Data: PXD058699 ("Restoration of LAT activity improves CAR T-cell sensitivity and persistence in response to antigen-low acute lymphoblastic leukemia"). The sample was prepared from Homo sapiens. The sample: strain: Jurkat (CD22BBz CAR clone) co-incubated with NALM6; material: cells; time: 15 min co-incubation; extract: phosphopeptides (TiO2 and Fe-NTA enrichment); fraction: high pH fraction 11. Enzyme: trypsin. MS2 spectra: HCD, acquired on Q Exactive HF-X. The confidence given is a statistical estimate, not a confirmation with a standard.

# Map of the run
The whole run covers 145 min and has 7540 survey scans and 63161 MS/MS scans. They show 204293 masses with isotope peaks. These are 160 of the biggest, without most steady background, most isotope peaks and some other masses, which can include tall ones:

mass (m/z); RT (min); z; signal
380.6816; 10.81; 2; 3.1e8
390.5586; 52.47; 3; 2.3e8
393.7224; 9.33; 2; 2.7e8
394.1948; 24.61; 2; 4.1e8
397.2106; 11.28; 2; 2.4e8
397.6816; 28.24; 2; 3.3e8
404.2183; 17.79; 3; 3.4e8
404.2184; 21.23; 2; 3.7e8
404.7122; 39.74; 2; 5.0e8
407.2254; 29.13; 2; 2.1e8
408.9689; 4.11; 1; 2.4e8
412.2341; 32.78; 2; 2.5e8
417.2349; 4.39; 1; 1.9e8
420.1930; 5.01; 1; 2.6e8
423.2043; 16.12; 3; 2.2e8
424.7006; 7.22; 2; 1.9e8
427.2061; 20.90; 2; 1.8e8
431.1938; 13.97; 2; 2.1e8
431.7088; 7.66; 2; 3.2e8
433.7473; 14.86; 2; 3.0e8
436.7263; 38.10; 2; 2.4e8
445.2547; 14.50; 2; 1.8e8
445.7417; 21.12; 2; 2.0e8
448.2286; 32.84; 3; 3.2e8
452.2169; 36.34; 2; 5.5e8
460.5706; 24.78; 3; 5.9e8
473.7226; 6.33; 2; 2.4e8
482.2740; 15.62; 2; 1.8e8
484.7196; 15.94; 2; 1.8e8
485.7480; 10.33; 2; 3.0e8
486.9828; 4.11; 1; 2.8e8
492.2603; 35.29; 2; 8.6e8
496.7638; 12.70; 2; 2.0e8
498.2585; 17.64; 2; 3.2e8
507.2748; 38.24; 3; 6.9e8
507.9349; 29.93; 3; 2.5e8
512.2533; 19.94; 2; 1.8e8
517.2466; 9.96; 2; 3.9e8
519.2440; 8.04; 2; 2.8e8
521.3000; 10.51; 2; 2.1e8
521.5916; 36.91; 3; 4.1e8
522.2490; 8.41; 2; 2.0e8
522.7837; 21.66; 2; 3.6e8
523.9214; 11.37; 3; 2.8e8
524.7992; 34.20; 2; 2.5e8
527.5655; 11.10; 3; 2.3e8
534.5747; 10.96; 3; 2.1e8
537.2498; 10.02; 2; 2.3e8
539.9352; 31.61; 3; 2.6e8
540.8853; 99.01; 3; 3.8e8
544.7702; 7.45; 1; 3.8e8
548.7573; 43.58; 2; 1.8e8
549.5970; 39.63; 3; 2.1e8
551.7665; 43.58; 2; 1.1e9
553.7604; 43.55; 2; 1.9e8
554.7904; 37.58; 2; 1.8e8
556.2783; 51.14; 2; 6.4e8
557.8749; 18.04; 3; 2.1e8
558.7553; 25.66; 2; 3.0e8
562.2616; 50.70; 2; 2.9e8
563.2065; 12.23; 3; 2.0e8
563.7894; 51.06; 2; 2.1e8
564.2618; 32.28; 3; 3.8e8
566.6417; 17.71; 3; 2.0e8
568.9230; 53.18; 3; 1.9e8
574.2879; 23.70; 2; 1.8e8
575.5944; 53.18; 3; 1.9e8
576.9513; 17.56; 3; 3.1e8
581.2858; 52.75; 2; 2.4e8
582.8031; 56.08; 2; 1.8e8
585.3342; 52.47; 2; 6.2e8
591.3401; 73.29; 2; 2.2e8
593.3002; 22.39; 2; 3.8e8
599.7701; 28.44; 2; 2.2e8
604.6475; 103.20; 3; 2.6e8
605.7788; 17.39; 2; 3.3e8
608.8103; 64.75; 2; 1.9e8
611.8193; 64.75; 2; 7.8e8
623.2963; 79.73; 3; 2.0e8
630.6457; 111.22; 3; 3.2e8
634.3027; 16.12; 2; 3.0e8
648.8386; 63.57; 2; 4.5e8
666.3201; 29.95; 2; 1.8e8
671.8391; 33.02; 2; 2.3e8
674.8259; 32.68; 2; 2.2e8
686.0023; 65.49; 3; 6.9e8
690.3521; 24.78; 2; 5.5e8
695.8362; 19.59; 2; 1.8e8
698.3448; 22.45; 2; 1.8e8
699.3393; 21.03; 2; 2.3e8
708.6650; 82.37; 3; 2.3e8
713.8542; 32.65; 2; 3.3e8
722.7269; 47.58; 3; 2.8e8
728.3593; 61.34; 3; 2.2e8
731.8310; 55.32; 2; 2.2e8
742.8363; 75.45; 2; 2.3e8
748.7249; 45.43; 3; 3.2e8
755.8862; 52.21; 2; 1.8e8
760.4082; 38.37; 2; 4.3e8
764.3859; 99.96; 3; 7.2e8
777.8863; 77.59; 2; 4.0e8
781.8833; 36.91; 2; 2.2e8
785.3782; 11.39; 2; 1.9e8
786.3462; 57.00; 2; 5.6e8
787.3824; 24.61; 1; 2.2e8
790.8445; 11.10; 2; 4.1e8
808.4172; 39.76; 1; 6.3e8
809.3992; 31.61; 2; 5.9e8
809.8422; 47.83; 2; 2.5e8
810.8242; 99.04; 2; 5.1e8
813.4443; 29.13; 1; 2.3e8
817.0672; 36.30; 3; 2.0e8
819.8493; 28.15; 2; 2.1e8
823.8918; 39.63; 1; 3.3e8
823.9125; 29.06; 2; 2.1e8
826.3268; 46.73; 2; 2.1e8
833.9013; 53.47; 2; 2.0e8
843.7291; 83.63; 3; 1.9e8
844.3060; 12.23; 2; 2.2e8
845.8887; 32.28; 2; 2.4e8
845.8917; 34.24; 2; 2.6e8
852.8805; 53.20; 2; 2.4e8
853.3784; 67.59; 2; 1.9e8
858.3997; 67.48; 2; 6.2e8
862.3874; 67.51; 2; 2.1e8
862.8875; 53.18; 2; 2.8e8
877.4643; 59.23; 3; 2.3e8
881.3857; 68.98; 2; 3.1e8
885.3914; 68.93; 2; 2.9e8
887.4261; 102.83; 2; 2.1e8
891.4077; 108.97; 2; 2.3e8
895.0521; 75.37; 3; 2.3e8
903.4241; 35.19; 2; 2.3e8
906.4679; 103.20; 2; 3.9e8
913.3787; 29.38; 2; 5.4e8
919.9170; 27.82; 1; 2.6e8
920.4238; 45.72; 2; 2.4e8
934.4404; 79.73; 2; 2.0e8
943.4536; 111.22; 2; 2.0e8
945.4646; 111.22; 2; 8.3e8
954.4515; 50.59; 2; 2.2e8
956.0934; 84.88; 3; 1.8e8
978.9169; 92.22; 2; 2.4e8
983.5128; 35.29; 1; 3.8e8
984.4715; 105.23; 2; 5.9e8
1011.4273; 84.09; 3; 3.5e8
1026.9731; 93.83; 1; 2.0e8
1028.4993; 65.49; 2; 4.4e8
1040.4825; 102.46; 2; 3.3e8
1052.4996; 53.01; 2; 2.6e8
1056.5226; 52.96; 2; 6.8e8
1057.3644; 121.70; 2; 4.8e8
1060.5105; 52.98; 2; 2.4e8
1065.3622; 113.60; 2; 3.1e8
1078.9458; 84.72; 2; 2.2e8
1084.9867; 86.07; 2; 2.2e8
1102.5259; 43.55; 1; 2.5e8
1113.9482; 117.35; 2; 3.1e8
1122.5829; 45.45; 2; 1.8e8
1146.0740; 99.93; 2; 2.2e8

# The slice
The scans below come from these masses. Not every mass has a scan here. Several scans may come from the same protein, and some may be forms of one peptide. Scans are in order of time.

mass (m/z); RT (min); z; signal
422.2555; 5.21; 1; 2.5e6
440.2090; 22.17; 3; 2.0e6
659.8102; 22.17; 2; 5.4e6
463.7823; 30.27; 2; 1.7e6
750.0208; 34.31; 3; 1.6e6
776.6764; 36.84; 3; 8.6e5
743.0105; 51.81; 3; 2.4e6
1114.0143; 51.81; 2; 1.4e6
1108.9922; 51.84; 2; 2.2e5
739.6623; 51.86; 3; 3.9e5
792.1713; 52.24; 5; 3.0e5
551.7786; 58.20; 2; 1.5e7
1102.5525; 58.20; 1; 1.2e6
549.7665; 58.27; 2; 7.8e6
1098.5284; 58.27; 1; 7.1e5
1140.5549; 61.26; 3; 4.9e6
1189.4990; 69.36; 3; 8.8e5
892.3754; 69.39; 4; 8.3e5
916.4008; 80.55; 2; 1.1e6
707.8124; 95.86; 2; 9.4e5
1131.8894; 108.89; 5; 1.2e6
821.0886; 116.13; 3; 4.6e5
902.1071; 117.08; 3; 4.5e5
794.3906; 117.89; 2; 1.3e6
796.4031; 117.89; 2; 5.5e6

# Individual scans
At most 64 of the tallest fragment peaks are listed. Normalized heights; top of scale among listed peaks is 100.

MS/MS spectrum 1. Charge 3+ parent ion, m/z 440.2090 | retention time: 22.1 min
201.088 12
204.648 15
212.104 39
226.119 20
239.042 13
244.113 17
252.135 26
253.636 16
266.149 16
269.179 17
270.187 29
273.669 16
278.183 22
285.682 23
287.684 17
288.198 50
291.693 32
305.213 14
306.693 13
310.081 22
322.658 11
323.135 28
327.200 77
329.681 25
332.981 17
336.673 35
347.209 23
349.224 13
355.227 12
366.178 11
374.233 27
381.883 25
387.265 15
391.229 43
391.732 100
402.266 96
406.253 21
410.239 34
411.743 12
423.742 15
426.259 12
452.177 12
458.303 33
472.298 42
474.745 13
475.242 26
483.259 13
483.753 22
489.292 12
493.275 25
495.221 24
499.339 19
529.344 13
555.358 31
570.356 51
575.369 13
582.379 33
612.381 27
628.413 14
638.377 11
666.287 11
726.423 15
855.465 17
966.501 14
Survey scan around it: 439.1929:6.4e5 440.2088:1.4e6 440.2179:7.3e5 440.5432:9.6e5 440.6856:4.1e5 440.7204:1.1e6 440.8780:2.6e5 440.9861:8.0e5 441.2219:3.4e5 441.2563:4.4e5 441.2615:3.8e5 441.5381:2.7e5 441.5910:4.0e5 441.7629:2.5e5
Possible sequences:
* AS[Phospho]PQENGPAVHK[Label:2H(4)] | 0.99
Peak labels: internal-GPA 226.12 | b2 239.04 | y2-H2O 270.19 | y5(2+) 278.18 | y2 288.20 | y6(2+) 306.69 | b4-H3PO4 366.18 | y3 387.27 | y4 458.30 | y9-H2O(2+) 483.26 | y9-NH3(2+) 483.75 | b5-H3PO4 495.22 | y5 555.36 | y6 612.38 | b7-H3PO4 666.29 | y7 726.42 | y8 855.47 | y9-NH3 966.50

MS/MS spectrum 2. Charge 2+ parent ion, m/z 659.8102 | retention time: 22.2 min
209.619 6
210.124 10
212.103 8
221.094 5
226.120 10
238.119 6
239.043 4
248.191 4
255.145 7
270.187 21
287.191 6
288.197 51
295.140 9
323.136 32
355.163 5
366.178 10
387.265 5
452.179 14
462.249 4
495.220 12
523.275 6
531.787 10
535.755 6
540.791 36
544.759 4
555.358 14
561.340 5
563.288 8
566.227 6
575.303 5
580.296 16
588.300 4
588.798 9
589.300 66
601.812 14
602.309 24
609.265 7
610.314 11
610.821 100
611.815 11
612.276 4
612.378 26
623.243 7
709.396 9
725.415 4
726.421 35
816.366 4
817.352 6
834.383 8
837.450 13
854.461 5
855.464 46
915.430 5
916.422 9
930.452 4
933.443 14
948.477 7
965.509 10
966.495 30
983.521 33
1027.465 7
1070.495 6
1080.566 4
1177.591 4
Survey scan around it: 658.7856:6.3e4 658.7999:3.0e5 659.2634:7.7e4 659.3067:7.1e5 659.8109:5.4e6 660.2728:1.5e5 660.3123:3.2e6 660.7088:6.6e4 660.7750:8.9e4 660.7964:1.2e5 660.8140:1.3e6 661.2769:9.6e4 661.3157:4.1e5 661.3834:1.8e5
The same neutral mass as scan 1, at another charge and at about the same time. Recurring here: that scan's b2, y2, y3, y5, y6, y7 and y8.
Possible sequences:
* AS[Phospho]PQENGPAVHK[Label:2H(4)] | 0.99
Peak labels: internal-PQ 226.12 | b3-H3PO4 238.12 | b2 239.04 | y2-H2O 270.19 | y2 288.20 | internal-PQE 355.16 | b4-H3PO4 366.18 | y3 387.27 | b5-H3PO4 495.22 | y10-H2O(2+) 531.79 | b11-H3PO4(2+) 535.76 | y10(2+) 540.79 | y5 555.36 | y11-H3PO4(2+) 575.30 | b6-H3PO4 609.27 | precursor-H3PO4(2+) 610.82 | y6 612.38 | y7-NH3 709.40 | y7 726.42 | b9-H3PO4 834.38 | y8-H2O 837.45 | y8 855.46 | b10-H3PO4 933.44 | y9-H2O 965.51 | y9-NH3 966.50 | y9 983.52 | b11-H3PO4 1070.50 | y10 1080.57

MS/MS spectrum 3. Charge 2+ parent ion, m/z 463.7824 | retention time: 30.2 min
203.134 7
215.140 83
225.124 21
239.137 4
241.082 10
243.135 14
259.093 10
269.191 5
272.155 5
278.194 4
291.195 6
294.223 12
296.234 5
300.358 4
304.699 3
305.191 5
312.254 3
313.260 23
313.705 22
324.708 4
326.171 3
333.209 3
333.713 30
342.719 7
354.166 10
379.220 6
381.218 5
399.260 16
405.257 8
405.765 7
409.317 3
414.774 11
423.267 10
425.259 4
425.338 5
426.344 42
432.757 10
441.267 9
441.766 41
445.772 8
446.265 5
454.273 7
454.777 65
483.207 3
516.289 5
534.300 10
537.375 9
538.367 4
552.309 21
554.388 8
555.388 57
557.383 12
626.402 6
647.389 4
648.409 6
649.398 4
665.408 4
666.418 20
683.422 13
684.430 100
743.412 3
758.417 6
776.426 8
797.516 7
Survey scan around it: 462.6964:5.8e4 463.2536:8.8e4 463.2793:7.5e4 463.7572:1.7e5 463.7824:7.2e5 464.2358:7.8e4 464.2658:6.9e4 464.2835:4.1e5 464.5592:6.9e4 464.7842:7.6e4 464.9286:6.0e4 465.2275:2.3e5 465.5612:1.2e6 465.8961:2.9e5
Possible sequences:
* ELEELR[Label:13C(6)]K[Label:2H(4)] | 0.95
* ELEEIR[Label:13C(6)]K[Label:2H(4)] | 0.05
Peak labels, taking the likeliest candidate: a2 215.14 | b2-H2O 225.12 | internal-EE-H2O 241.08 | b2 243.14 | internal-EE 259.09 | y4-H2O(2+) 269.19 | y4(2+) 278.19 | y2-NH3 296.23 | y2 313.26 | y5-H2O(2+) 333.71 | y5(2+) 342.72 | b3-H2O 354.17 | y6(2+) 399.26 | internal-ELR[Label:13C(6)] 405.26 | y3-NH3 409.32 | y3 426.34 | precursor-H2O(2+) 454.78 | b4-H2O 483.21 | internal-EELR[Label:13C(6)] 534.30 | y4-H2O 537.38 | y4 555.39 | y5-H2O 666.42 | y5 684.43 | b6-H2O 758.42 | b6 776.43 | y6 797.52

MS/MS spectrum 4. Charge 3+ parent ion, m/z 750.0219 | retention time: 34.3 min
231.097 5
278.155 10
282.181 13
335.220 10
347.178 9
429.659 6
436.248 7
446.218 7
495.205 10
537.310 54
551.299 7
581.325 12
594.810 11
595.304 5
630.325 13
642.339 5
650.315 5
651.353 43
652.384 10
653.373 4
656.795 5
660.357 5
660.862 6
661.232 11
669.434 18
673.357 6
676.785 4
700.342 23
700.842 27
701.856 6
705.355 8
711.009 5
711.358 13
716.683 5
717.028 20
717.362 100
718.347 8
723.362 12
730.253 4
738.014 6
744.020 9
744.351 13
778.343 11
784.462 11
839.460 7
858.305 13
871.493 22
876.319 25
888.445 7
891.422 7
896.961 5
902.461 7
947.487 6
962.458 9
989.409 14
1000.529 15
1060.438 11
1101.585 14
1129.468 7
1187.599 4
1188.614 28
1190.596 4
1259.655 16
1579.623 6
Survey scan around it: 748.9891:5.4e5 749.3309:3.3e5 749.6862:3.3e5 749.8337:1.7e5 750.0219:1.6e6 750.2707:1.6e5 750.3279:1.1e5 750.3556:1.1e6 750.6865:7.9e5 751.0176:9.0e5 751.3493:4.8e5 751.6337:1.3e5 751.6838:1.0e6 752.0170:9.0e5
Possible sequences:
* R[Label:13C(6)]DS[Phospho]SESQLASTESDK[Label:2H(4)]PTTGR[Label:13C(6)] | 0.90
* R[Label:13C(6)]DSS[Phospho]ESQLASTESDK[Label:2H(4)]PTTGR[Label:13C(6)] | 0.10
Peak labels, taking the likeliest candidate: internal-TE 231.10 | b2 278.16 | y6(2+) 335.22 | b3-H3PO4 347.18 | b7-H2O(2+) 429.66 | y8(2+) 436.25 | b8-H3PO4(2+) 446.22 | b8(2+) 495.21 | y5 537.31 | y10(2+) 551.30 | y11(2+) 594.81 | y12(2+) 630.33 | b5 661.23 | y6 669.43 | precursor-H3PO4(3+) 717.36 | b6-H2O 730.25 | precursor-H2O(3+) 744.02 | precursor-NH3(3+) 744.35 | b7-H3PO4 778.34 | y7 784.46 | b7-H2O 858.31 | y8 871.49 | b7 876.32 | b8-H3PO4 891.42 | y17(2+) 902.46 | b9-H3PO4 962.46 | b8 989.41 | y9 1000.53 | b9 1060.44 | y10 1101.59 | b10-H2O 1129.47 | y11 1188.61 | y12 1259.66 | b14 1579.62

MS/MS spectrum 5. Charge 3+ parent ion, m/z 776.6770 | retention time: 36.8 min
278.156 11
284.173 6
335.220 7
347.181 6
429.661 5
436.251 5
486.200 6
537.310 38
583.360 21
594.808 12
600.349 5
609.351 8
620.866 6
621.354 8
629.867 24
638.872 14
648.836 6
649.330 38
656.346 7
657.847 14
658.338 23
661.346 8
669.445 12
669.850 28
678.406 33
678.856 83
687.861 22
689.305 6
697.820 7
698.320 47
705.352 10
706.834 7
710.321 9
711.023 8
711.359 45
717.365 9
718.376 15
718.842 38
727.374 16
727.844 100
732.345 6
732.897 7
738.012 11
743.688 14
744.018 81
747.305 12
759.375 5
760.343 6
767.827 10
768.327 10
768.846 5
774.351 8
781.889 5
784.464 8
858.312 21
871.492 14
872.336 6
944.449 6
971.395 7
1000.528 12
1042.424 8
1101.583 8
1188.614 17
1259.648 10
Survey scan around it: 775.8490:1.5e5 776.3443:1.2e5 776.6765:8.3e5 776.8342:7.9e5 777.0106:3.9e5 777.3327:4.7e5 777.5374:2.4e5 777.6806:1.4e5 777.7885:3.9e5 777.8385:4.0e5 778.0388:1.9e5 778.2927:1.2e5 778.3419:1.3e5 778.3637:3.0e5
Possible sequences:
* R[Label:13C(6)]DS[Phospho]SES[Phospho]QLASTESDK[Label:2H(4)]PTTGR[Label:13C(6)] | 0.40
* R[Label:13C(6)]DS[Phospho]S[Phospho]ESQLASTESDK[Label:2H(4)]PTTGR[Label:13C(6)] | 0.35
* R[Label:13C(6)]DSS[Phospho]ES[Phospho]QLASTESDK[Label:2H(4)]PTTGR[Label:13C(6)] | 0.20
Peak labels, taking the likeliest candidate: b2 278.16 | y6(2+) 335.22 | b3-H3PO4 347.18 | b7-H3PO4(2+) 429.66 | y8(2+) 436.25 | b8-H3PO4(2+) 486.20 | y5 537.31 | y11(2+) 594.81 | precursor-H3PO4(3+) 744.02 | y7 784.46 | b7-H3PO4 858.31 | y8 871.49 | b8-H3PO4 971.40 | y9 1000.53 | b9-H3PO4 1042.42 | y10 1101.58 | y11 1188.61 | y12 1259.65

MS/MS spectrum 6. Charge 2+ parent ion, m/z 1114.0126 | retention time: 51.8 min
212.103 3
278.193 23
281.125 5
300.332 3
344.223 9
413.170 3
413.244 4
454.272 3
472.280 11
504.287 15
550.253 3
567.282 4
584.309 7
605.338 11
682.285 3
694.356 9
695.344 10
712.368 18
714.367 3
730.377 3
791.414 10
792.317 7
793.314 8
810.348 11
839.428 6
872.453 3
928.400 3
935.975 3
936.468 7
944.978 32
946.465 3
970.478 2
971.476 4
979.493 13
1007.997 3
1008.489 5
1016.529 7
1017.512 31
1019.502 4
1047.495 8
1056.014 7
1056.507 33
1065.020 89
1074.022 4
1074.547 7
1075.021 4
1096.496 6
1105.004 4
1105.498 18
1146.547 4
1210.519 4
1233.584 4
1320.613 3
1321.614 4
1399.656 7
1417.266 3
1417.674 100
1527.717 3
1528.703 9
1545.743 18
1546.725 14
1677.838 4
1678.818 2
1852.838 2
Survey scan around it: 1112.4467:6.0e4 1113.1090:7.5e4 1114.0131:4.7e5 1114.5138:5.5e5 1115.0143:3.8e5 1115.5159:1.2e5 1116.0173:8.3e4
Possible sequences:
* NGS[Phospho]PNK[Label:2H(4)]QPSSEPEWTPEPR[Label:13C(6)] | 0.99
Peak labels: internal-PN 212.10 | y2 278.19 | internal-PNK[Label:2H(4)] 344.22 | internal-PNK[Label:2H(4)]Q 472.28 | y4 504.29 | b6-H3PO4 584.31 | y5 605.34 | b6 682.29 | b7-H3PO4 712.37 | y6 791.41 | b7-NH3 793.31 | b7 810.35 | y14(2+) 839.43 | y16-H2O(2+) 935.98 | y16-NH3(2+) 936.47 | y16(2+) 944.98 | y17-H3PO4(2+) 979.49 | y18-H3PO4(2+) 1008.00 | y18-H3PO4(2+) M+1 1008.49 | y8 1017.51 | precursor-H3PO4(2+) 1065.02 | precursor-H2O(2+) 1105.00 | precursor-NH3(2+) 1105.50 | y9 1146.55 | b11 1210.52 | y10 1233.58 | y11 1320.61 | y11 M+1 1321.61 | y12-H2O 1399.66 | y12 1417.67 | y13-H2O 1527.72 | y13-NH3 1528.70 | y13 1545.74 | y14 1677.84

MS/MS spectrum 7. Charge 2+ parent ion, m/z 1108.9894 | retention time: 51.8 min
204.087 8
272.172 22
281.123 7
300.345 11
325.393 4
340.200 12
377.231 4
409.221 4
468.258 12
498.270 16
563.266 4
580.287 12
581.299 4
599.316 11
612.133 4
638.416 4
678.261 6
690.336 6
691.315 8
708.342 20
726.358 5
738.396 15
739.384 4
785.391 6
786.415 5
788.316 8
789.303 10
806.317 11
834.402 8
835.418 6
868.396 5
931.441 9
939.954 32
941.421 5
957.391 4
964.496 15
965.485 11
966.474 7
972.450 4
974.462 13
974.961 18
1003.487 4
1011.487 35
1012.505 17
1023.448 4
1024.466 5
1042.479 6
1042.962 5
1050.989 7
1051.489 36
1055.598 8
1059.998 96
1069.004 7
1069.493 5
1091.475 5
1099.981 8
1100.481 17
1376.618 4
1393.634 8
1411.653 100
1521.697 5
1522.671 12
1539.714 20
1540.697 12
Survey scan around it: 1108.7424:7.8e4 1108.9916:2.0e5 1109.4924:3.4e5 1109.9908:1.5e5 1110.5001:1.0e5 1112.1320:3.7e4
Possible sequences:
* NGS[Phospho]PNKQPSSEPEWTPEPR | 0.99
Peak labels: y2 272.17 | internal-PNK 340.20 | internal-PNKQ 468.26 | y4 498.27 | b6-H3PO4 580.29 | y5-H2O 581.30 | y5 599.32 | b6 678.26 | b7-H3PO4 708.34 | y6 785.39 | b7-H2O 788.32 | b7-NH3 789.30 | b7 806.32 | y14(2+) 834.40 | y16-NH3(2+) 931.44 | y16(2+) 939.95 | y17-H3PO4(2+) 974.46 | y17-H3PO4(2+) M+1 974.96 | y8 1011.49 | y17(2+) 1023.45 | y18-H2O(2+) 1042.96 | precursor-H3PO4(2+) 1060.00 | precursor-H2O(2+) 1099.98 | precursor-NH3(2+) 1100.48 | y12-H2O 1393.63 | y12 1411.65 | y13-H2O 1521.70 | y13-NH3 1522.67 | y13 1539.71

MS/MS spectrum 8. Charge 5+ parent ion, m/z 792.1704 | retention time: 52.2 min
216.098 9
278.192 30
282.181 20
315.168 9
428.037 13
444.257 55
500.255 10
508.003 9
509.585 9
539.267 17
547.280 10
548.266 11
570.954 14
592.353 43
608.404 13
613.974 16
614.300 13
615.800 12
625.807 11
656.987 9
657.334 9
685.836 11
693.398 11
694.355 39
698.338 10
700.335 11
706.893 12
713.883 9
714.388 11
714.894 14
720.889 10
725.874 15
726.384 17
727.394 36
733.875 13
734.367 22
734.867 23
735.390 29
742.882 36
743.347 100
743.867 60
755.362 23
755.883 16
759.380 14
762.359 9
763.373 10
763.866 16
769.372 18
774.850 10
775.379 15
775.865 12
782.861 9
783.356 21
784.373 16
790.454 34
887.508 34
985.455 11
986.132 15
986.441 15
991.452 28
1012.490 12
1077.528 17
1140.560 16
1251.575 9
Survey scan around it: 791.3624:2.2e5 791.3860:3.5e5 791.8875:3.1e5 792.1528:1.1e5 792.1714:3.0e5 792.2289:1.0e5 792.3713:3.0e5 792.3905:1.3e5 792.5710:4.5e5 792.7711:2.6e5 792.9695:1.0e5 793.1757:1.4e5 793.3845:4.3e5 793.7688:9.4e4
Possible sequences:
* NR[Label:13C(6)]PGLSYHYAHSHLAEEEGEDK[Label:2H(4)]EDS[Phospho]QPPTPVSQR[Label:13C(6)] | 0.35
* NR[Label:13C(6)]PGLSY[Phospho]HYAHSHLAEEEGEDK[Label:2H(4)]EDSQPPTPVSQR[Label:13C(6)] | 0.15
* NR[Label:13C(6)]PGLS[Phospho]YHYAHSHLAEEEGEDK[Label:2H(4)]EDSQPPTPVSQR[Label:13C(6)] | 0.10
* NR[Label:13C(6)]PGLSYHY[Phospho]AHSHLAEEEGEDK[Label:2H(4)]EDSQPPTPVSQR[Label:13C(6)] | 0.10
* another sequence or form | 0.30
Peak labels, taking the likeliest candidate: internal-VSQ 315.17 | y8(2+) 444.26 | b13(3+) 509.59 | b9-NH3(2+) 539.27 | b14(3+) 547.28 | b15(3+) 570.95 | y5 592.35 | b16(3+) 613.97 | b17(3+) 656.99 | y6 693.40 | b13-NH3(2+) 755.36 | y7 790.45 | y8 887.51 | y17-NH3(2+) 986.44 | b9-NH3 1077.53

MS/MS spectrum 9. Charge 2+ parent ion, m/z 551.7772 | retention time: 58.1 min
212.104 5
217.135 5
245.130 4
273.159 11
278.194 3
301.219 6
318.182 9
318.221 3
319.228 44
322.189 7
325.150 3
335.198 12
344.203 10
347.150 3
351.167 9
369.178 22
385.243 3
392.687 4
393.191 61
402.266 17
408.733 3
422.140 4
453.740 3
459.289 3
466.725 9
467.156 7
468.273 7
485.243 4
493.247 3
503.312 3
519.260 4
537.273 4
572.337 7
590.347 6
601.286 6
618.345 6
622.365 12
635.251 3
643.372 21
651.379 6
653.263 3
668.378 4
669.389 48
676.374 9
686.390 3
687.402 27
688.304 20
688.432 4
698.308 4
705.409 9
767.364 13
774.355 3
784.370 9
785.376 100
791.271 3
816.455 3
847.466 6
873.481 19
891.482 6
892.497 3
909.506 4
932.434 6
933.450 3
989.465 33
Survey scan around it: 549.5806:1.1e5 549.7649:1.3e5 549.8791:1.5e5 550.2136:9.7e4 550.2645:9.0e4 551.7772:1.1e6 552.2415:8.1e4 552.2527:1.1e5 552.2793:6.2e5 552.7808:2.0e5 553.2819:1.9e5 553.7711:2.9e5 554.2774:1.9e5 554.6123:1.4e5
Possible sequences:
* IGFPSTT[Phospho]PAK[Label:2H(4)] | 0.90
* IGFPST[Phospho]TPAK[Label:2H(4)] | 0.05
Peak labels, taking the likeliest candidate: internal-FP-CO 217.14 | internal-FP 245.13 | y3-H2O 301.22 | b3 318.18 | y3 319.23 | y7-H3PO4(2+) 344.20 | y7(2+) 393.19 | y4-H3PO4 402.27 | y8(2+) 466.73 | internal-PSTT[Phospho] 467.16 | y5-H3PO4 503.31 | y6-H3PO4 590.35 | y5 601.29 | y7-H3PO4 687.40 | y7-H2O 767.36 | y7 785.38 | y9-H3PO4 891.48 | y9 989.47

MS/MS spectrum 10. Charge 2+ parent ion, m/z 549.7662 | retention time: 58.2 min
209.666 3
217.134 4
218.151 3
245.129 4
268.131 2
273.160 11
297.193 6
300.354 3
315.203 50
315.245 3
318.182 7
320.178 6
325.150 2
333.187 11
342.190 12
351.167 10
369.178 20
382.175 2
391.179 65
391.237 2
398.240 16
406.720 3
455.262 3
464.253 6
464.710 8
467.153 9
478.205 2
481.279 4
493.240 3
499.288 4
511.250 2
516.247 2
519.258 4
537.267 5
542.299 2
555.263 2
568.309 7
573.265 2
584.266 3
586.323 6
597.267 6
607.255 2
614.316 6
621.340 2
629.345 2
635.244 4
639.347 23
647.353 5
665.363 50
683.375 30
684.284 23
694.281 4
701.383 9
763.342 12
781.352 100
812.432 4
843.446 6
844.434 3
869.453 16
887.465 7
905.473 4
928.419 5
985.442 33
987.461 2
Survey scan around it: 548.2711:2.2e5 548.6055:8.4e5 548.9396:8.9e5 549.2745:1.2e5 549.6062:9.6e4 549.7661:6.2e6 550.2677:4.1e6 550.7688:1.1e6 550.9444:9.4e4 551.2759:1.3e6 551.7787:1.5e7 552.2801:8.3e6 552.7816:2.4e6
Compared with scan 9, the neutral mass is about 4.02 Da lighter. The peaks in common include scan 9's b3. Shifted by that mass, divided by the ion's charge: that scan's y3 to 315.20, y5 to 597.27, y7 to 781.35, y7(2+) to 391.18, y8(2+) to 464.71.
Possible sequences:
* IGFPSTT[Phospho]PAK | 0.95
Peak labels: internal-FP-CO 217.13 | y2 218.15 | internal-FP 245.13 | y3-H2O 297.19 | y3 315.20 | b3 318.18 | y7-H3PO4(2+) 342.19 | y7-H2O(2+) 382.18 | y7(2+) 391.18 | y4-H3PO4 398.24 | y8(2+) 464.71 | internal-PSTT[Phospho] 467.15 | y4-H2O 478.21 | y5-H3PO4 499.29 | y6-H3PO4 586.32 | y5 597.27 | internal-PSTT[Phospho]PA 635.24 | y7-H3PO4 683.38 | y7-H2O 763.34 | y7 781.35 | y9-H3PO4 887.47 | y8 928.42 | y9 985.44

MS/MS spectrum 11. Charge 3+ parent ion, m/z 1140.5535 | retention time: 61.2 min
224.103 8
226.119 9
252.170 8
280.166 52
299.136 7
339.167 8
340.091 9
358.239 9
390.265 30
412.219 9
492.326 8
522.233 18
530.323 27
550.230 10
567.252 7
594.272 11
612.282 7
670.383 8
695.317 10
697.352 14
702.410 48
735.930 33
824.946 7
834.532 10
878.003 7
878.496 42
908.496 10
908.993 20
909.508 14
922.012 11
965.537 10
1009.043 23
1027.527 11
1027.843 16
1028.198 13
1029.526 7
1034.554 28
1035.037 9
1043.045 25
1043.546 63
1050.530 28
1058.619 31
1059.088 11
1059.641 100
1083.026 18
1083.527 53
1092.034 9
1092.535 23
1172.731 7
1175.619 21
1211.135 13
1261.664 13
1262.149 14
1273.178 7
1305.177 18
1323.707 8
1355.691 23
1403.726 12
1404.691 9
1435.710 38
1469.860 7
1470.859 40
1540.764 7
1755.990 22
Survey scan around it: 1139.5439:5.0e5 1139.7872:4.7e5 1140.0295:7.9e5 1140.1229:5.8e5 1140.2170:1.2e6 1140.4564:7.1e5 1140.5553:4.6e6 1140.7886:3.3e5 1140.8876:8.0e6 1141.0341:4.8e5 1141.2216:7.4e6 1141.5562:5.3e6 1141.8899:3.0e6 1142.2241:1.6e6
Possible sequences:
* ATS[Phospho]PLC[Carbamidomethyl]TSTASM[Oxidation]VSSSPSTPSNIPQK[Label:2H(4)]PSQPAAK[Label:2H(4)] | 0.90
* AT[Phospho]SPLC[Carbamidomethyl]TSTASM[Oxidation]VSSSPSTPSNIPQK[Label:2H(4)]PSQPAAK[Label:2H(4)] | 0.10
Peak labels, taking the likeliest candidate: internal-PQ 226.12 | internal-PSN 299.14 | b4-H3PO4 339.17 | b3 340.09 | internal-PQK[Label:2H(4)] 358.24 | y4 390.27 | internal-PSNI 412.22 | a5 522.23 | y10(2+) 530.32 | b5 550.23 | b6-H3PO4 612.28 | internal-PQK[Label:2H(4)]PSQ 670.38 | y7 702.41 | y14(2+) 735.93 | y8 834.53 | y17(2+) 878.50 | y18(2+) 922.01 | y19(2+) 965.54 | y20(2+) 1009.04 | y30(3+) 1027.53 | y10 1059.64 | y11 1172.73 | y23(2+) 1175.62 | y24(2+) 1211.14 | y25(2+) 1261.66 | y26-CH4SO(2+) 1273.18 | y26(2+) 1305.18 | y27(2+) 1355.69 | y28(2+) 1435.71 | y14 1470.86 | y30(2+) 1540.76 | y17 1755.99

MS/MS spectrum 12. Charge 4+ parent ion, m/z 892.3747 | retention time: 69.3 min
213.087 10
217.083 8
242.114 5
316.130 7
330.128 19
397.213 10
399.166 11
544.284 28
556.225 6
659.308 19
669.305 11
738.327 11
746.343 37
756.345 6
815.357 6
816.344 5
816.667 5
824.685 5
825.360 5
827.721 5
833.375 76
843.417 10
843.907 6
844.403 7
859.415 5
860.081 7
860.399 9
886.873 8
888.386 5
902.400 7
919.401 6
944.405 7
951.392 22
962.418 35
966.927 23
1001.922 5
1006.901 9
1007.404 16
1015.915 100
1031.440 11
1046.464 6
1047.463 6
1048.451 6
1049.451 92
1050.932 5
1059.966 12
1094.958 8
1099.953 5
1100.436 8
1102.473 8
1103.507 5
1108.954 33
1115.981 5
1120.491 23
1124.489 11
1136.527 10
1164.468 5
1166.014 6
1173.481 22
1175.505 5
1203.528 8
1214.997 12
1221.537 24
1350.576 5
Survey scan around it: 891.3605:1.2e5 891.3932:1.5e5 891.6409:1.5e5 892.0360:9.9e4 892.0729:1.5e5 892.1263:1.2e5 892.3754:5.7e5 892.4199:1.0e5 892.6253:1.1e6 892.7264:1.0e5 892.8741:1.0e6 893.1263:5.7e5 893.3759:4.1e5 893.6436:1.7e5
Possible sequences:
* R[Label:13C(6)]S[Phospho]PELSYQNSSDHANEEWETASESSDFSER[Label:13C(6)] | 0.99
Peak labels: internal-SE 217.08 | internal-EW 316.13 | b2 330.13 | y3 397.21 | y4 544.28 | b4 556.23 | y5 659.31 | b5 669.31 | b6-H2O 738.33 | y6 746.34 | b6 756.35 | y7-H2O 815.36 | b20(3+) 816.34 | y7 833.38 | b15(2+) 886.87 | b16-H3PO4(2+) 902.40 | b7 919.40 | y8-H2O 944.41 | b16(2+) 951.39 | y8 962.42 | b17-H3PO4(2+) 966.93 | b17-H2O(2+) 1006.90 | b17-NH3(2+) 1007.40 | b17(2+) 1015.92 | y9-H2O 1031.44 | b8 1047.46 | y9 1049.45 | b18-H3PO4(2+) 1059.97 | b18-H2O(2+) 1099.95 | b18-NH3(2+) 1100.44 | y10-H2O 1102.47 | b18(2+) 1108.95 | y10 1120.49 | b19-H3PO4(2+) 1124.49 | b19-H2O(2+) 1164.47 | b19(2+) 1173.48 | y11-H2O 1203.53 | b20-H2O(2+) 1215.00 | y11 1221.54 | y12 1350.58

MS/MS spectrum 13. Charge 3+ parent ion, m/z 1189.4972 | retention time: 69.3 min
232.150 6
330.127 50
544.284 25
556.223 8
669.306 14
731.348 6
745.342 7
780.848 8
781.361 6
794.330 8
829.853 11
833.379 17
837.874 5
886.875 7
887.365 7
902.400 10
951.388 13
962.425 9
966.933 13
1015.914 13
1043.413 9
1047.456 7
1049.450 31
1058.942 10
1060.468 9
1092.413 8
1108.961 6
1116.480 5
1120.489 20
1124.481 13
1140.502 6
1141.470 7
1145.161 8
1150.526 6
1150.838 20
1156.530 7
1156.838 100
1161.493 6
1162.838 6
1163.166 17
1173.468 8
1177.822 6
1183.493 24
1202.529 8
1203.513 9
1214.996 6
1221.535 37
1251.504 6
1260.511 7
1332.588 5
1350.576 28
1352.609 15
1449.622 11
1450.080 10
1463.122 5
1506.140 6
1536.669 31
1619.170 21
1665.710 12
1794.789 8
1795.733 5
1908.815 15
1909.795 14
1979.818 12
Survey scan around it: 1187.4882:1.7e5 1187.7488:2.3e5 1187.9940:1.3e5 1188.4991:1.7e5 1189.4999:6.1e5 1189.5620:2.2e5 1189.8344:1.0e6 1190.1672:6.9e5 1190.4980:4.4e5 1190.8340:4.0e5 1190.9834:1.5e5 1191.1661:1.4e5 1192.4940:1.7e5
Same neutral mass as scan 12, in a different charge state and at about the same time. Shared peaks include that scan's b19(2+), y4, y7, y8, y9, y10, y11 and y12.
Possible sequences:
* R[Label:13C(6)]S[Phospho]PELSYQNSSDHANEEWETASESSDFSER[Label:13C(6)] | 0.99
Peak labels: b2-H3PO4 232.15 | b2 330.13 | y4 544.28 | b4 556.22 | b5 669.31 | b13-H3PO4(2+) 745.34 | b14-H3PO4(2+) 780.85 | b13(2+) 794.33 | b14(2+) 829.85 | y7 833.38 | b15-H3PO4(2+) 837.87 | b15(2+) 886.88 | b16-H3PO4(2+) 902.40 | b16(2+) 951.39 | y8 962.43 | b17-H3PO4(2+) 966.93 | b17(2+) 1015.91 | b8 1047.46 | y9 1049.45 | y18(2+) 1058.94 | b18(2+) 1108.96 | y10 1120.49 | b19-H3PO4(2+) 1124.48 | precursor-H3PO4(3+) 1156.84 | b9 1161.49 | b19(2+) 1173.47 | precursor-H2O(3+) 1183.49 | y11-H2O 1203.51 | b20-H2O(2+) 1215.00 | y11 1221.54 | y22-H2O(2+) 1251.50 | y22(2+) 1260.51 | y12-H2O 1332.59 | y12 1350.58 | b12-H3PO4 1352.61 | b26-H3PO4(2+) 1463.12 | y26(2+) 1506.14 | y13 1536.67 | y28(2+) 1619.17 | y14 1665.71 | y16 1908.82 | y17 1979.82

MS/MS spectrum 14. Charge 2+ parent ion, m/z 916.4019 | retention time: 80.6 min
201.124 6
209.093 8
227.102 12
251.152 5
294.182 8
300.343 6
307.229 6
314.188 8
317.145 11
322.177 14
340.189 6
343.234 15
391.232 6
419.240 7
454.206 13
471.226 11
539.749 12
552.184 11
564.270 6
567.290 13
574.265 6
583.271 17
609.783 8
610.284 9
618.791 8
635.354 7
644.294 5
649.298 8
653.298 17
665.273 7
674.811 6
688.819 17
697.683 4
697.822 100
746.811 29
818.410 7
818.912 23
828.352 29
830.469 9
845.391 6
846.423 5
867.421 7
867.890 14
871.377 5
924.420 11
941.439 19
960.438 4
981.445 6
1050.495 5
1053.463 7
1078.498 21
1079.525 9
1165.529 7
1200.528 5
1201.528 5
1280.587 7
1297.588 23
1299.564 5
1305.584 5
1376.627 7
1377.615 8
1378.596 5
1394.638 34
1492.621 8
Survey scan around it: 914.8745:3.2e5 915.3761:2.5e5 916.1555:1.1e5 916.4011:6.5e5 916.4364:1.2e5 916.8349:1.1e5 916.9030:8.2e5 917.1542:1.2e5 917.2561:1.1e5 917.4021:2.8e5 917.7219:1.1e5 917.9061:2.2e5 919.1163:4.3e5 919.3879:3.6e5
Possible sequences:
* EPLPPFENQDIHS[Phospho]ASA | 0.65
* EPLPPFENQDIHSAS[Phospho]A | 0.35
Peak labels, taking the likeliest candidate: b2-H2O 209.09 | b2 227.10 | internal-IH 251.15 | y4-H3PO4 317.15 | b3-H2O 322.18 | b3 340.19 | y5-H3PO4 454.21 | internal-PPFE 471.23 | y5 552.18 | y6-H3PO4 567.29 | y12-H3PO4(2+) 649.30 | y6 665.27 | y13-H3PO4(2+) 697.82 | y13(2+) 746.81 | b14(2+) 828.35 | precursor-H3PO4(2+) 867.42 | y9-H3PO4 924.42 | y10-H3PO4 1053.46 | y11-H3PO4 1200.53 | y11-H3PO4 M+1 1201.53 | y12-H3PO4 1297.59 | y13-H3PO4 1394.64 | y13 1492.62

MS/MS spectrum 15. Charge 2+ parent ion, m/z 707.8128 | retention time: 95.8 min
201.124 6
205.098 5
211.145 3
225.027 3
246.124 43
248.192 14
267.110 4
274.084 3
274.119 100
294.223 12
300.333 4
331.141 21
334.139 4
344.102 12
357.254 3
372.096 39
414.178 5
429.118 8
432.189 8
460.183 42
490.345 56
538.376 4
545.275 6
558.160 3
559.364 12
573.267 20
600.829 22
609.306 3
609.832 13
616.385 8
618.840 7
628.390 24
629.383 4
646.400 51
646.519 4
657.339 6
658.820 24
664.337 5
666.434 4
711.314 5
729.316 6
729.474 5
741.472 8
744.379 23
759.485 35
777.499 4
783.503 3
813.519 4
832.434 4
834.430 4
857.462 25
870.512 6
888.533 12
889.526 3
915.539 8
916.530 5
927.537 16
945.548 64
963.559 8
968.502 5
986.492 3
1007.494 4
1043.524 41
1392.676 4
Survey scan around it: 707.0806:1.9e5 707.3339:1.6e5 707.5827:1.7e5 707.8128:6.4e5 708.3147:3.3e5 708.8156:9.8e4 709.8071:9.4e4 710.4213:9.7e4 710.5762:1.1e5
Possible sequences:
* S[Phospho]GFGEISS[Phospho]PVIR[Label:13C(6)] | 0.99
Peak labels: internal-IS 201.12 | internal-GF 205.10 | b2 225.03 | b3-H3PO4 274.12 | y2 294.22 | b4-H3PO4 331.14 | internal-FGE 334.14 | a3 344.10 | b3 372.10 | b4 429.12 | b5-H3PO4 460.18 | y4 490.35 | b5 558.16 | y5-H3PO4 559.36 | b6-H3PO4 573.27 | y6-H3PO4 646.40 | y5 657.34 | precursor-H3PO4(2+) 658.82 | y6 744.38 | y7-H3PO4 759.49 | y7 857.46 | y8-H3PO4 888.53 | y9-H3PO4 945.55 | y8-H2O 968.50 | y9 1043.52

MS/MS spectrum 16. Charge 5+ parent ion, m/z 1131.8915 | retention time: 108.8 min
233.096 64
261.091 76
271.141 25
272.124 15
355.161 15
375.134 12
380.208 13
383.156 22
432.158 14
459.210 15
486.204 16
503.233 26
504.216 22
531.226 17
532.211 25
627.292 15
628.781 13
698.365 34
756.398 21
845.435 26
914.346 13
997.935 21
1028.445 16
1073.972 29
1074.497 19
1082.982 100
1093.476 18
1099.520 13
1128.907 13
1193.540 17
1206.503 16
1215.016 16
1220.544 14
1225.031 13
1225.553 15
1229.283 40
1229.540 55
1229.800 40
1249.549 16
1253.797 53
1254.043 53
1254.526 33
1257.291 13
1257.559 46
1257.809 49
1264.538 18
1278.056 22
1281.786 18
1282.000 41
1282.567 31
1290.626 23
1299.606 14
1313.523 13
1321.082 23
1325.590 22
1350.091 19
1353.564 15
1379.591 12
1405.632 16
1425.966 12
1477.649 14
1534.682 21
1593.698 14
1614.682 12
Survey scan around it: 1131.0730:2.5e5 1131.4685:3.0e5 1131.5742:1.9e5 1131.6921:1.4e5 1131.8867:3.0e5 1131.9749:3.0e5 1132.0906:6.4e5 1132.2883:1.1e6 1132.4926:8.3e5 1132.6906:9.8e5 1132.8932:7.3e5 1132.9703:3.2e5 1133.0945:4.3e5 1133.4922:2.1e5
Possible sequences: no peptide assigned

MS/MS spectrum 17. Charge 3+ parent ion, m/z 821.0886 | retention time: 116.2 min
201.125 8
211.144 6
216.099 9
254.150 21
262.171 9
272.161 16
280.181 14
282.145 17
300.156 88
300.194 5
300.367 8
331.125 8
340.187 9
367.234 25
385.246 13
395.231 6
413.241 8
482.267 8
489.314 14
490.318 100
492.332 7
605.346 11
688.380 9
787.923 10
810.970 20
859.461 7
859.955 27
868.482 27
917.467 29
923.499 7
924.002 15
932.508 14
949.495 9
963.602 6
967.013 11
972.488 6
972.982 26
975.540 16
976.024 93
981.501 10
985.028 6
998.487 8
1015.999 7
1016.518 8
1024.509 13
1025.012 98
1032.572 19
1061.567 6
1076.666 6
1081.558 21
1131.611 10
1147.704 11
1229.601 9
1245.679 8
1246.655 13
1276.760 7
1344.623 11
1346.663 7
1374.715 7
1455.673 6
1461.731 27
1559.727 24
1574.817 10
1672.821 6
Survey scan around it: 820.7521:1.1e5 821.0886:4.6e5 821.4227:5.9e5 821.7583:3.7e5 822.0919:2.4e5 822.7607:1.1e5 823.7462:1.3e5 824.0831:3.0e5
Possible sequences:
* EGLISQDGSSLEALLR[Label:13C(6)]T[Phospho]DPLEK[Label:2H(4)] | 0.99
Peak labels: internal-IS 201.13 | internal-PL 211.14 | internal-SQ 216.10 | y2-H2O 262.17 | a3 272.16 | y2 280.18 | b3-H2O 282.15 | b3 300.16 | internal-SQD 331.13 | internal-PLE 340.19 | a4 385.25 | b4-H2O 395.23 | b4 413.24 | b5-H2O 482.27 | y4 490.32 | y5 605.35 | y6-H3PO4 688.38 | y13(2+) 787.92 | y15-H3PO4(2+) 810.97 | y15(2+) 859.96 | y16-H3PO4(2+) 868.48 | y16(2+) 917.47 | y17-H3PO4(2+) 932.51 | y17-H2O(2+) 972.49 | y17-NH3(2+) 972.98 | y18-H3PO4(2+) 976.02 | y17(2+) 981.50 | y18-H2O(2+) 1016.00 | y18(2+) 1025.01 | y19-H3PO4(2+) 1032.57 | y8 1061.57 | y9-H3PO4 1076.67 | y19(2+) 1081.56 | y10-H3PO4 1147.70 | y10 1245.68 | y11-H3PO4 1276.76

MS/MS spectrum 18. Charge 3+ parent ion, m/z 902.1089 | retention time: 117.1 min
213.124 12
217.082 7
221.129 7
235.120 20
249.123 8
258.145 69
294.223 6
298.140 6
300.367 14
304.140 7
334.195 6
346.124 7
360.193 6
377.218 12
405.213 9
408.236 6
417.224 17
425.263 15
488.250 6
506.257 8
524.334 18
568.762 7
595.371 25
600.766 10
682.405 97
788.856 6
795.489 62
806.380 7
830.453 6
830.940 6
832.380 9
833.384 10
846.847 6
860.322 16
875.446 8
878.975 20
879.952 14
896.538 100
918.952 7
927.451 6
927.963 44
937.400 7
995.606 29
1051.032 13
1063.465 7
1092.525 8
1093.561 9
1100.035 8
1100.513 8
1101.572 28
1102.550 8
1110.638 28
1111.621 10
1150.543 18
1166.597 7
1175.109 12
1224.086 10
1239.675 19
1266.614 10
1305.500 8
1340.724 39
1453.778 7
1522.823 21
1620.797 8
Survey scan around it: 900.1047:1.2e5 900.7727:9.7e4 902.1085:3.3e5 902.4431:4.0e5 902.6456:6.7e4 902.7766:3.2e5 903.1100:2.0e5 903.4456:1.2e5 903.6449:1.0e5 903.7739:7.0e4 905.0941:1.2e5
Possible sequences:
* SGLFTNTEPHS[Phospho]ITEDVTISAVMLR[Label:13C(6)] | 0.95
Peak labels: internal-FT-CO 221.13 | internal-PH 235.12 | internal-FT 249.12 | b3 258.15 | y2 294.22 | internal-TED 346.12 | a4 377.22 | b4 405.21 | y3-NH3 408.24 | y3 425.26 | b5-H2O 488.25 | b5 506.26 | y4 524.33 | y5 595.37 | y6 682.41 | y7 795.49 | b15-H3PO4(2+) 806.38 | y15-H3PO4(2+) 830.45 | b8-H2O 832.38 | b8-NH3 833.38 | b15-NH3(2+) 846.85 | y16-H3PO4(2+) 878.98 | y8 896.54 | y16-H2O(2+) 918.95 | y16(2+) 927.96 | y9 995.61 | y19-H3PO4(2+) 1051.03 | y19(2+) 1100.04 | y20-H3PO4(2+) 1101.57 | y10 1110.64 | y20(2+) 1150.54 | y21-H3PO4(2+) 1175.11 | y21(2+) 1224.09 | y11 1239.68 | b12-H3PO4 1266.61 | y12 1340.72 | y14-H3PO4 1522.82 | y14 1620.80

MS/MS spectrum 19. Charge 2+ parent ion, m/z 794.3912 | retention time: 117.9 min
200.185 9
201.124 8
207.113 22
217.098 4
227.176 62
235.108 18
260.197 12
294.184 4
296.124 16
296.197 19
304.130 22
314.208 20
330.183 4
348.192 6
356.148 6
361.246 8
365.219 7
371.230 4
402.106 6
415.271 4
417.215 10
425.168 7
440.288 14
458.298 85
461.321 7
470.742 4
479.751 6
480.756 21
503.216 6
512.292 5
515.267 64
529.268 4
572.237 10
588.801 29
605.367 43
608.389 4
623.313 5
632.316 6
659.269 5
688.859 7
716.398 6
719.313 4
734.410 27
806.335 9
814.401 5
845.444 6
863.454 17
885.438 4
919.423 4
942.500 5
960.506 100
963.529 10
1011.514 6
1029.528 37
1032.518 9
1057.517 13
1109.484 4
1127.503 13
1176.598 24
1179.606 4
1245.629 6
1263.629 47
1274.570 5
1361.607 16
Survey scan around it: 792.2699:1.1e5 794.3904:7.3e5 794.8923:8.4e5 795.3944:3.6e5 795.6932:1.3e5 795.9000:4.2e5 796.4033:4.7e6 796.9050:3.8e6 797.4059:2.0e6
Possible sequences:
* LLSFS[Phospho]PEEFPTLK | 0.99
Peak labels: internal-LS 201.12 | internal-SF-CO 207.11 | internal-SF-H2O 217.10 | b2 227.18 | internal-SF 235.11 | y2 260.20 | b3-H2O 296.20 | b3 314.21 | internal-LSF-H2O 330.18 | internal-LSF 348.19 | internal-PEE 356.15 | y3 361.25 | internal-SFS[Phospho] 402.11 | y4-H2O 440.29 | y4 458.30 | y8(2+) 480.76 | internal-PEEF 503.22 | y9-H3PO4(2+) 515.27 | y10-H3PO4(2+) 588.80 | y5 605.37 | y11-H3PO4(2+) 632.32 | y12-H3PO4(2+) 688.86 | y6-H2O 716.40 | y6 734.41 | y7-H2O 845.44 | y7 863.45 | b8-H3PO4 885.44 | y8-H2O 942.50 | y8 960.51 | y9-H3PO4 1029.53 | y9-H2O 1109.48 | y9 1127.50 | y10-H3PO4 1176.60 | y11-H3PO4 1263.63 | y10 1274.57 | y11 1361.61

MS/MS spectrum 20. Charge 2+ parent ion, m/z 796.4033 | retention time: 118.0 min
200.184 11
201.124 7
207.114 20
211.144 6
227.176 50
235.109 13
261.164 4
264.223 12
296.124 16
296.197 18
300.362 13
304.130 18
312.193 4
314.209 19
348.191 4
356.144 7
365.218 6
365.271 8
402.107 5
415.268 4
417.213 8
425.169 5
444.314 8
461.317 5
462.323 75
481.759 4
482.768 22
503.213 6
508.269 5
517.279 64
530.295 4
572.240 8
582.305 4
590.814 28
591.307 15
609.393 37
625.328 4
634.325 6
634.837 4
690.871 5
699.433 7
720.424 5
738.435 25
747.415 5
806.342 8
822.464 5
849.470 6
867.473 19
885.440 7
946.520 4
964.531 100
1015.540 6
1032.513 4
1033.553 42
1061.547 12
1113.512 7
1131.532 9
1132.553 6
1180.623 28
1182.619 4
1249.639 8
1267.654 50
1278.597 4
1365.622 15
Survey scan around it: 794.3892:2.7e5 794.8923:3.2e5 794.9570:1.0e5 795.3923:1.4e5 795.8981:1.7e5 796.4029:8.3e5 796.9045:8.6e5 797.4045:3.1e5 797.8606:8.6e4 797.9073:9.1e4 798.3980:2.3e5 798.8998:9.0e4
Relative to scan 19, the neutral mass is about 4.02 Da heavier. Shared peaks include that scan's b2 and b3. Moved by the same mass: that scan's y2 to 264.22, y3 to 365.27, y4 to 462.32, y5 to 609.39, y6 to 738.44.
Possible sequences:
* LLSFS[Phospho]PEEFPTLK[Label:2H(4)] | 0.99
Peak labels: internal-LS 201.12 | internal-SF-CO 207.11 | b2 227.18 | internal-SF 235.11 | y2 264.22 | b3-H2O 296.20 | internal-PTL 312.19 | b3 314.21 | internal-LSF 348.19 | internal-PEE 356.14 | y3 365.27 | internal-SFS[Phospho] 402.11 | y4-H2O 444.31 | y4 462.32 | y8(2+) 482.77 | internal-PEEF 503.21 | y9-H3PO4(2+) 517.28 | b5-H3PO4 530.30 | y10-H3PO4(2+) 590.81 | y5 609.39 | y11-H3PO4(2+) 634.33 | y12-H3PO4(2+) 690.87 | y6-H2O 720.42 | y6 738.44 | precursor-H3PO4(2+) 747.42 | y7-H2O 849.47 | y7 867.47 | b8-H3PO4 885.44 | y8-H2O 946.52 | y8 964.53 | b9-H3PO4 1032.51 | y9-H3PO4 1033.55 | y9-H2O 1113.51 | y9 1131.53 | y10-H3PO4 1180.62 | y11-H3PO4 1267.65 | y10 1278.60 | y11 1365.62

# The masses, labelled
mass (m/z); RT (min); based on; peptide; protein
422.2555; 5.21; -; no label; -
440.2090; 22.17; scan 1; AS[Phospho]PQENGPAVHK[Label:2H(4)]; PRRC2B
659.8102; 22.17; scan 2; AS[Phospho]PQENGPAVHK[Label:2H(4)]; PRRC2B
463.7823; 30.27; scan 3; ELEELR[Label:13C(6)]K[Label:2H(4)]; CLIP1 (or a close relative)
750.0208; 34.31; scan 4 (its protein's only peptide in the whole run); R[Label:13C(6)]DS[Phospho]SESQLASTESDK[Label:2H(4)]PTTGR[Label:13C(6)] (site uncertain); ARK2N (rests on one peptide)
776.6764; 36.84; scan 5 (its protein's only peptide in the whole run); R[Label:13C(6)]DS[Phospho]SES[Phospho]QLASTESDK[Label:2H(4)]PTTGR[Label:13C(6)] (site uncertain); ARK2N (rests on one peptide)
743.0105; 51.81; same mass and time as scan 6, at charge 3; NGS[Phospho]PNK[Label:2H(4)]QPSSEPEWTPEPR[Label:13C(6)]; PRRC2B
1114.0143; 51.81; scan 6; NGS[Phospho]PNK[Label:2H(4)]QPSSEPEWTPEPR[Label:13C(6)]; PRRC2B
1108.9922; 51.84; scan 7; NGS[Phospho]PNKQPSSEPEWTPEPR; PRRC2B
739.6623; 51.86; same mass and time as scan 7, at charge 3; NGS[Phospho]PNKQPSSEPEWTPEPR; PRRC2B
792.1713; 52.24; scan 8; NR[Label:13C(6)]PGLSYHYAHSHLAEEEGEDK[Label:2H(4)]EDS[Phospho]QPPTPVSQR[Label:13C(6)] (only a guess); DPF2, if the peptide is right
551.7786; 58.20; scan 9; IGFPSTT[Phospho]PAK[Label:2H(4)] (site uncertain); CLIP1
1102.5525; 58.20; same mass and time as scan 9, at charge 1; IGFPSTT[Phospho]PAK[Label:2H(4)] (site uncertain); CLIP1
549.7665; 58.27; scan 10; IGFPSTT[Phospho]PAK; CLIP1
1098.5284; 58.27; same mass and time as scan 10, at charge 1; IGFPSTT[Phospho]PAK; CLIP1
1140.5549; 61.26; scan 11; ATS[Phospho]PLC[Carbamidomethyl]TSTASM[Oxidation]VSSSPSTPSNIPQK[Label:2H(4)]PSQPAAK[Label:2H(4)] (site uncertain); CLIP1
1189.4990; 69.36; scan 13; R[Label:13C(6)]S[Phospho]PELSYQNSSDHANEEWETASESSDFSER[Label:13C(6)]; PRRC2B
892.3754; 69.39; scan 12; R[Label:13C(6)]S[Phospho]PELSYQNSSDHANEEWETASESSDFSER[Label:13C(6)]; PRRC2B
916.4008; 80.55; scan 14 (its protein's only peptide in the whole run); EPLPPFENQDIHS[Phospho]ASA (site uncertain); LPIN1 (rests on one peptide)
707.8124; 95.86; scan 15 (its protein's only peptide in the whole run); S[Phospho]GFGEISS[Phospho]PVIR[Label:13C(6)]; NUP107 (rests on one peptide)
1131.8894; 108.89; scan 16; no label; -
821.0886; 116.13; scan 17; EGLISQDGSSLEALLR[Label:13C(6)]T[Phospho]DPLEK[Label:2H(4)]; DPF2
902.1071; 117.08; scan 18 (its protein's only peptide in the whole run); SGLFTNTEPHS[Phospho]ITEDVTISAVMLR[Label:13C(6)]; NUP107 (rests on one peptide)
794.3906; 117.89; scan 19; LLSFS[Phospho]PEEFPTLK; PRRC2B
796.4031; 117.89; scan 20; LLSFS[Phospho]PEEFPTLK[Label:2H(4)]; PRRC2B

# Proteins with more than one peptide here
- Scans 1, 2, 6, 7, 12, 13, 19 and 20: 4 peptides of Protein PRRC2B (PRRC2B, Q5JSZ5). These scans cover residues 164-176, 562-573, 905-923 and 1357-1386 of its 2229 residues.
- Scans 3, 9, 10 and 11: 3 peptides of CAP-Gly domain-containing linker protein 1 (CLIP1, P30622). These scans cover residues 145-177, 281-290 and 1071-1077 of its 1438 residues. 1 of the peptides could also come from a close relative.
- Scans 15 and 18: 2 peptides of Nuclear pore complex protein Nup107 (NUP107, P57740). These scans cover residues 4-15 and 119-142 of its 925 residues.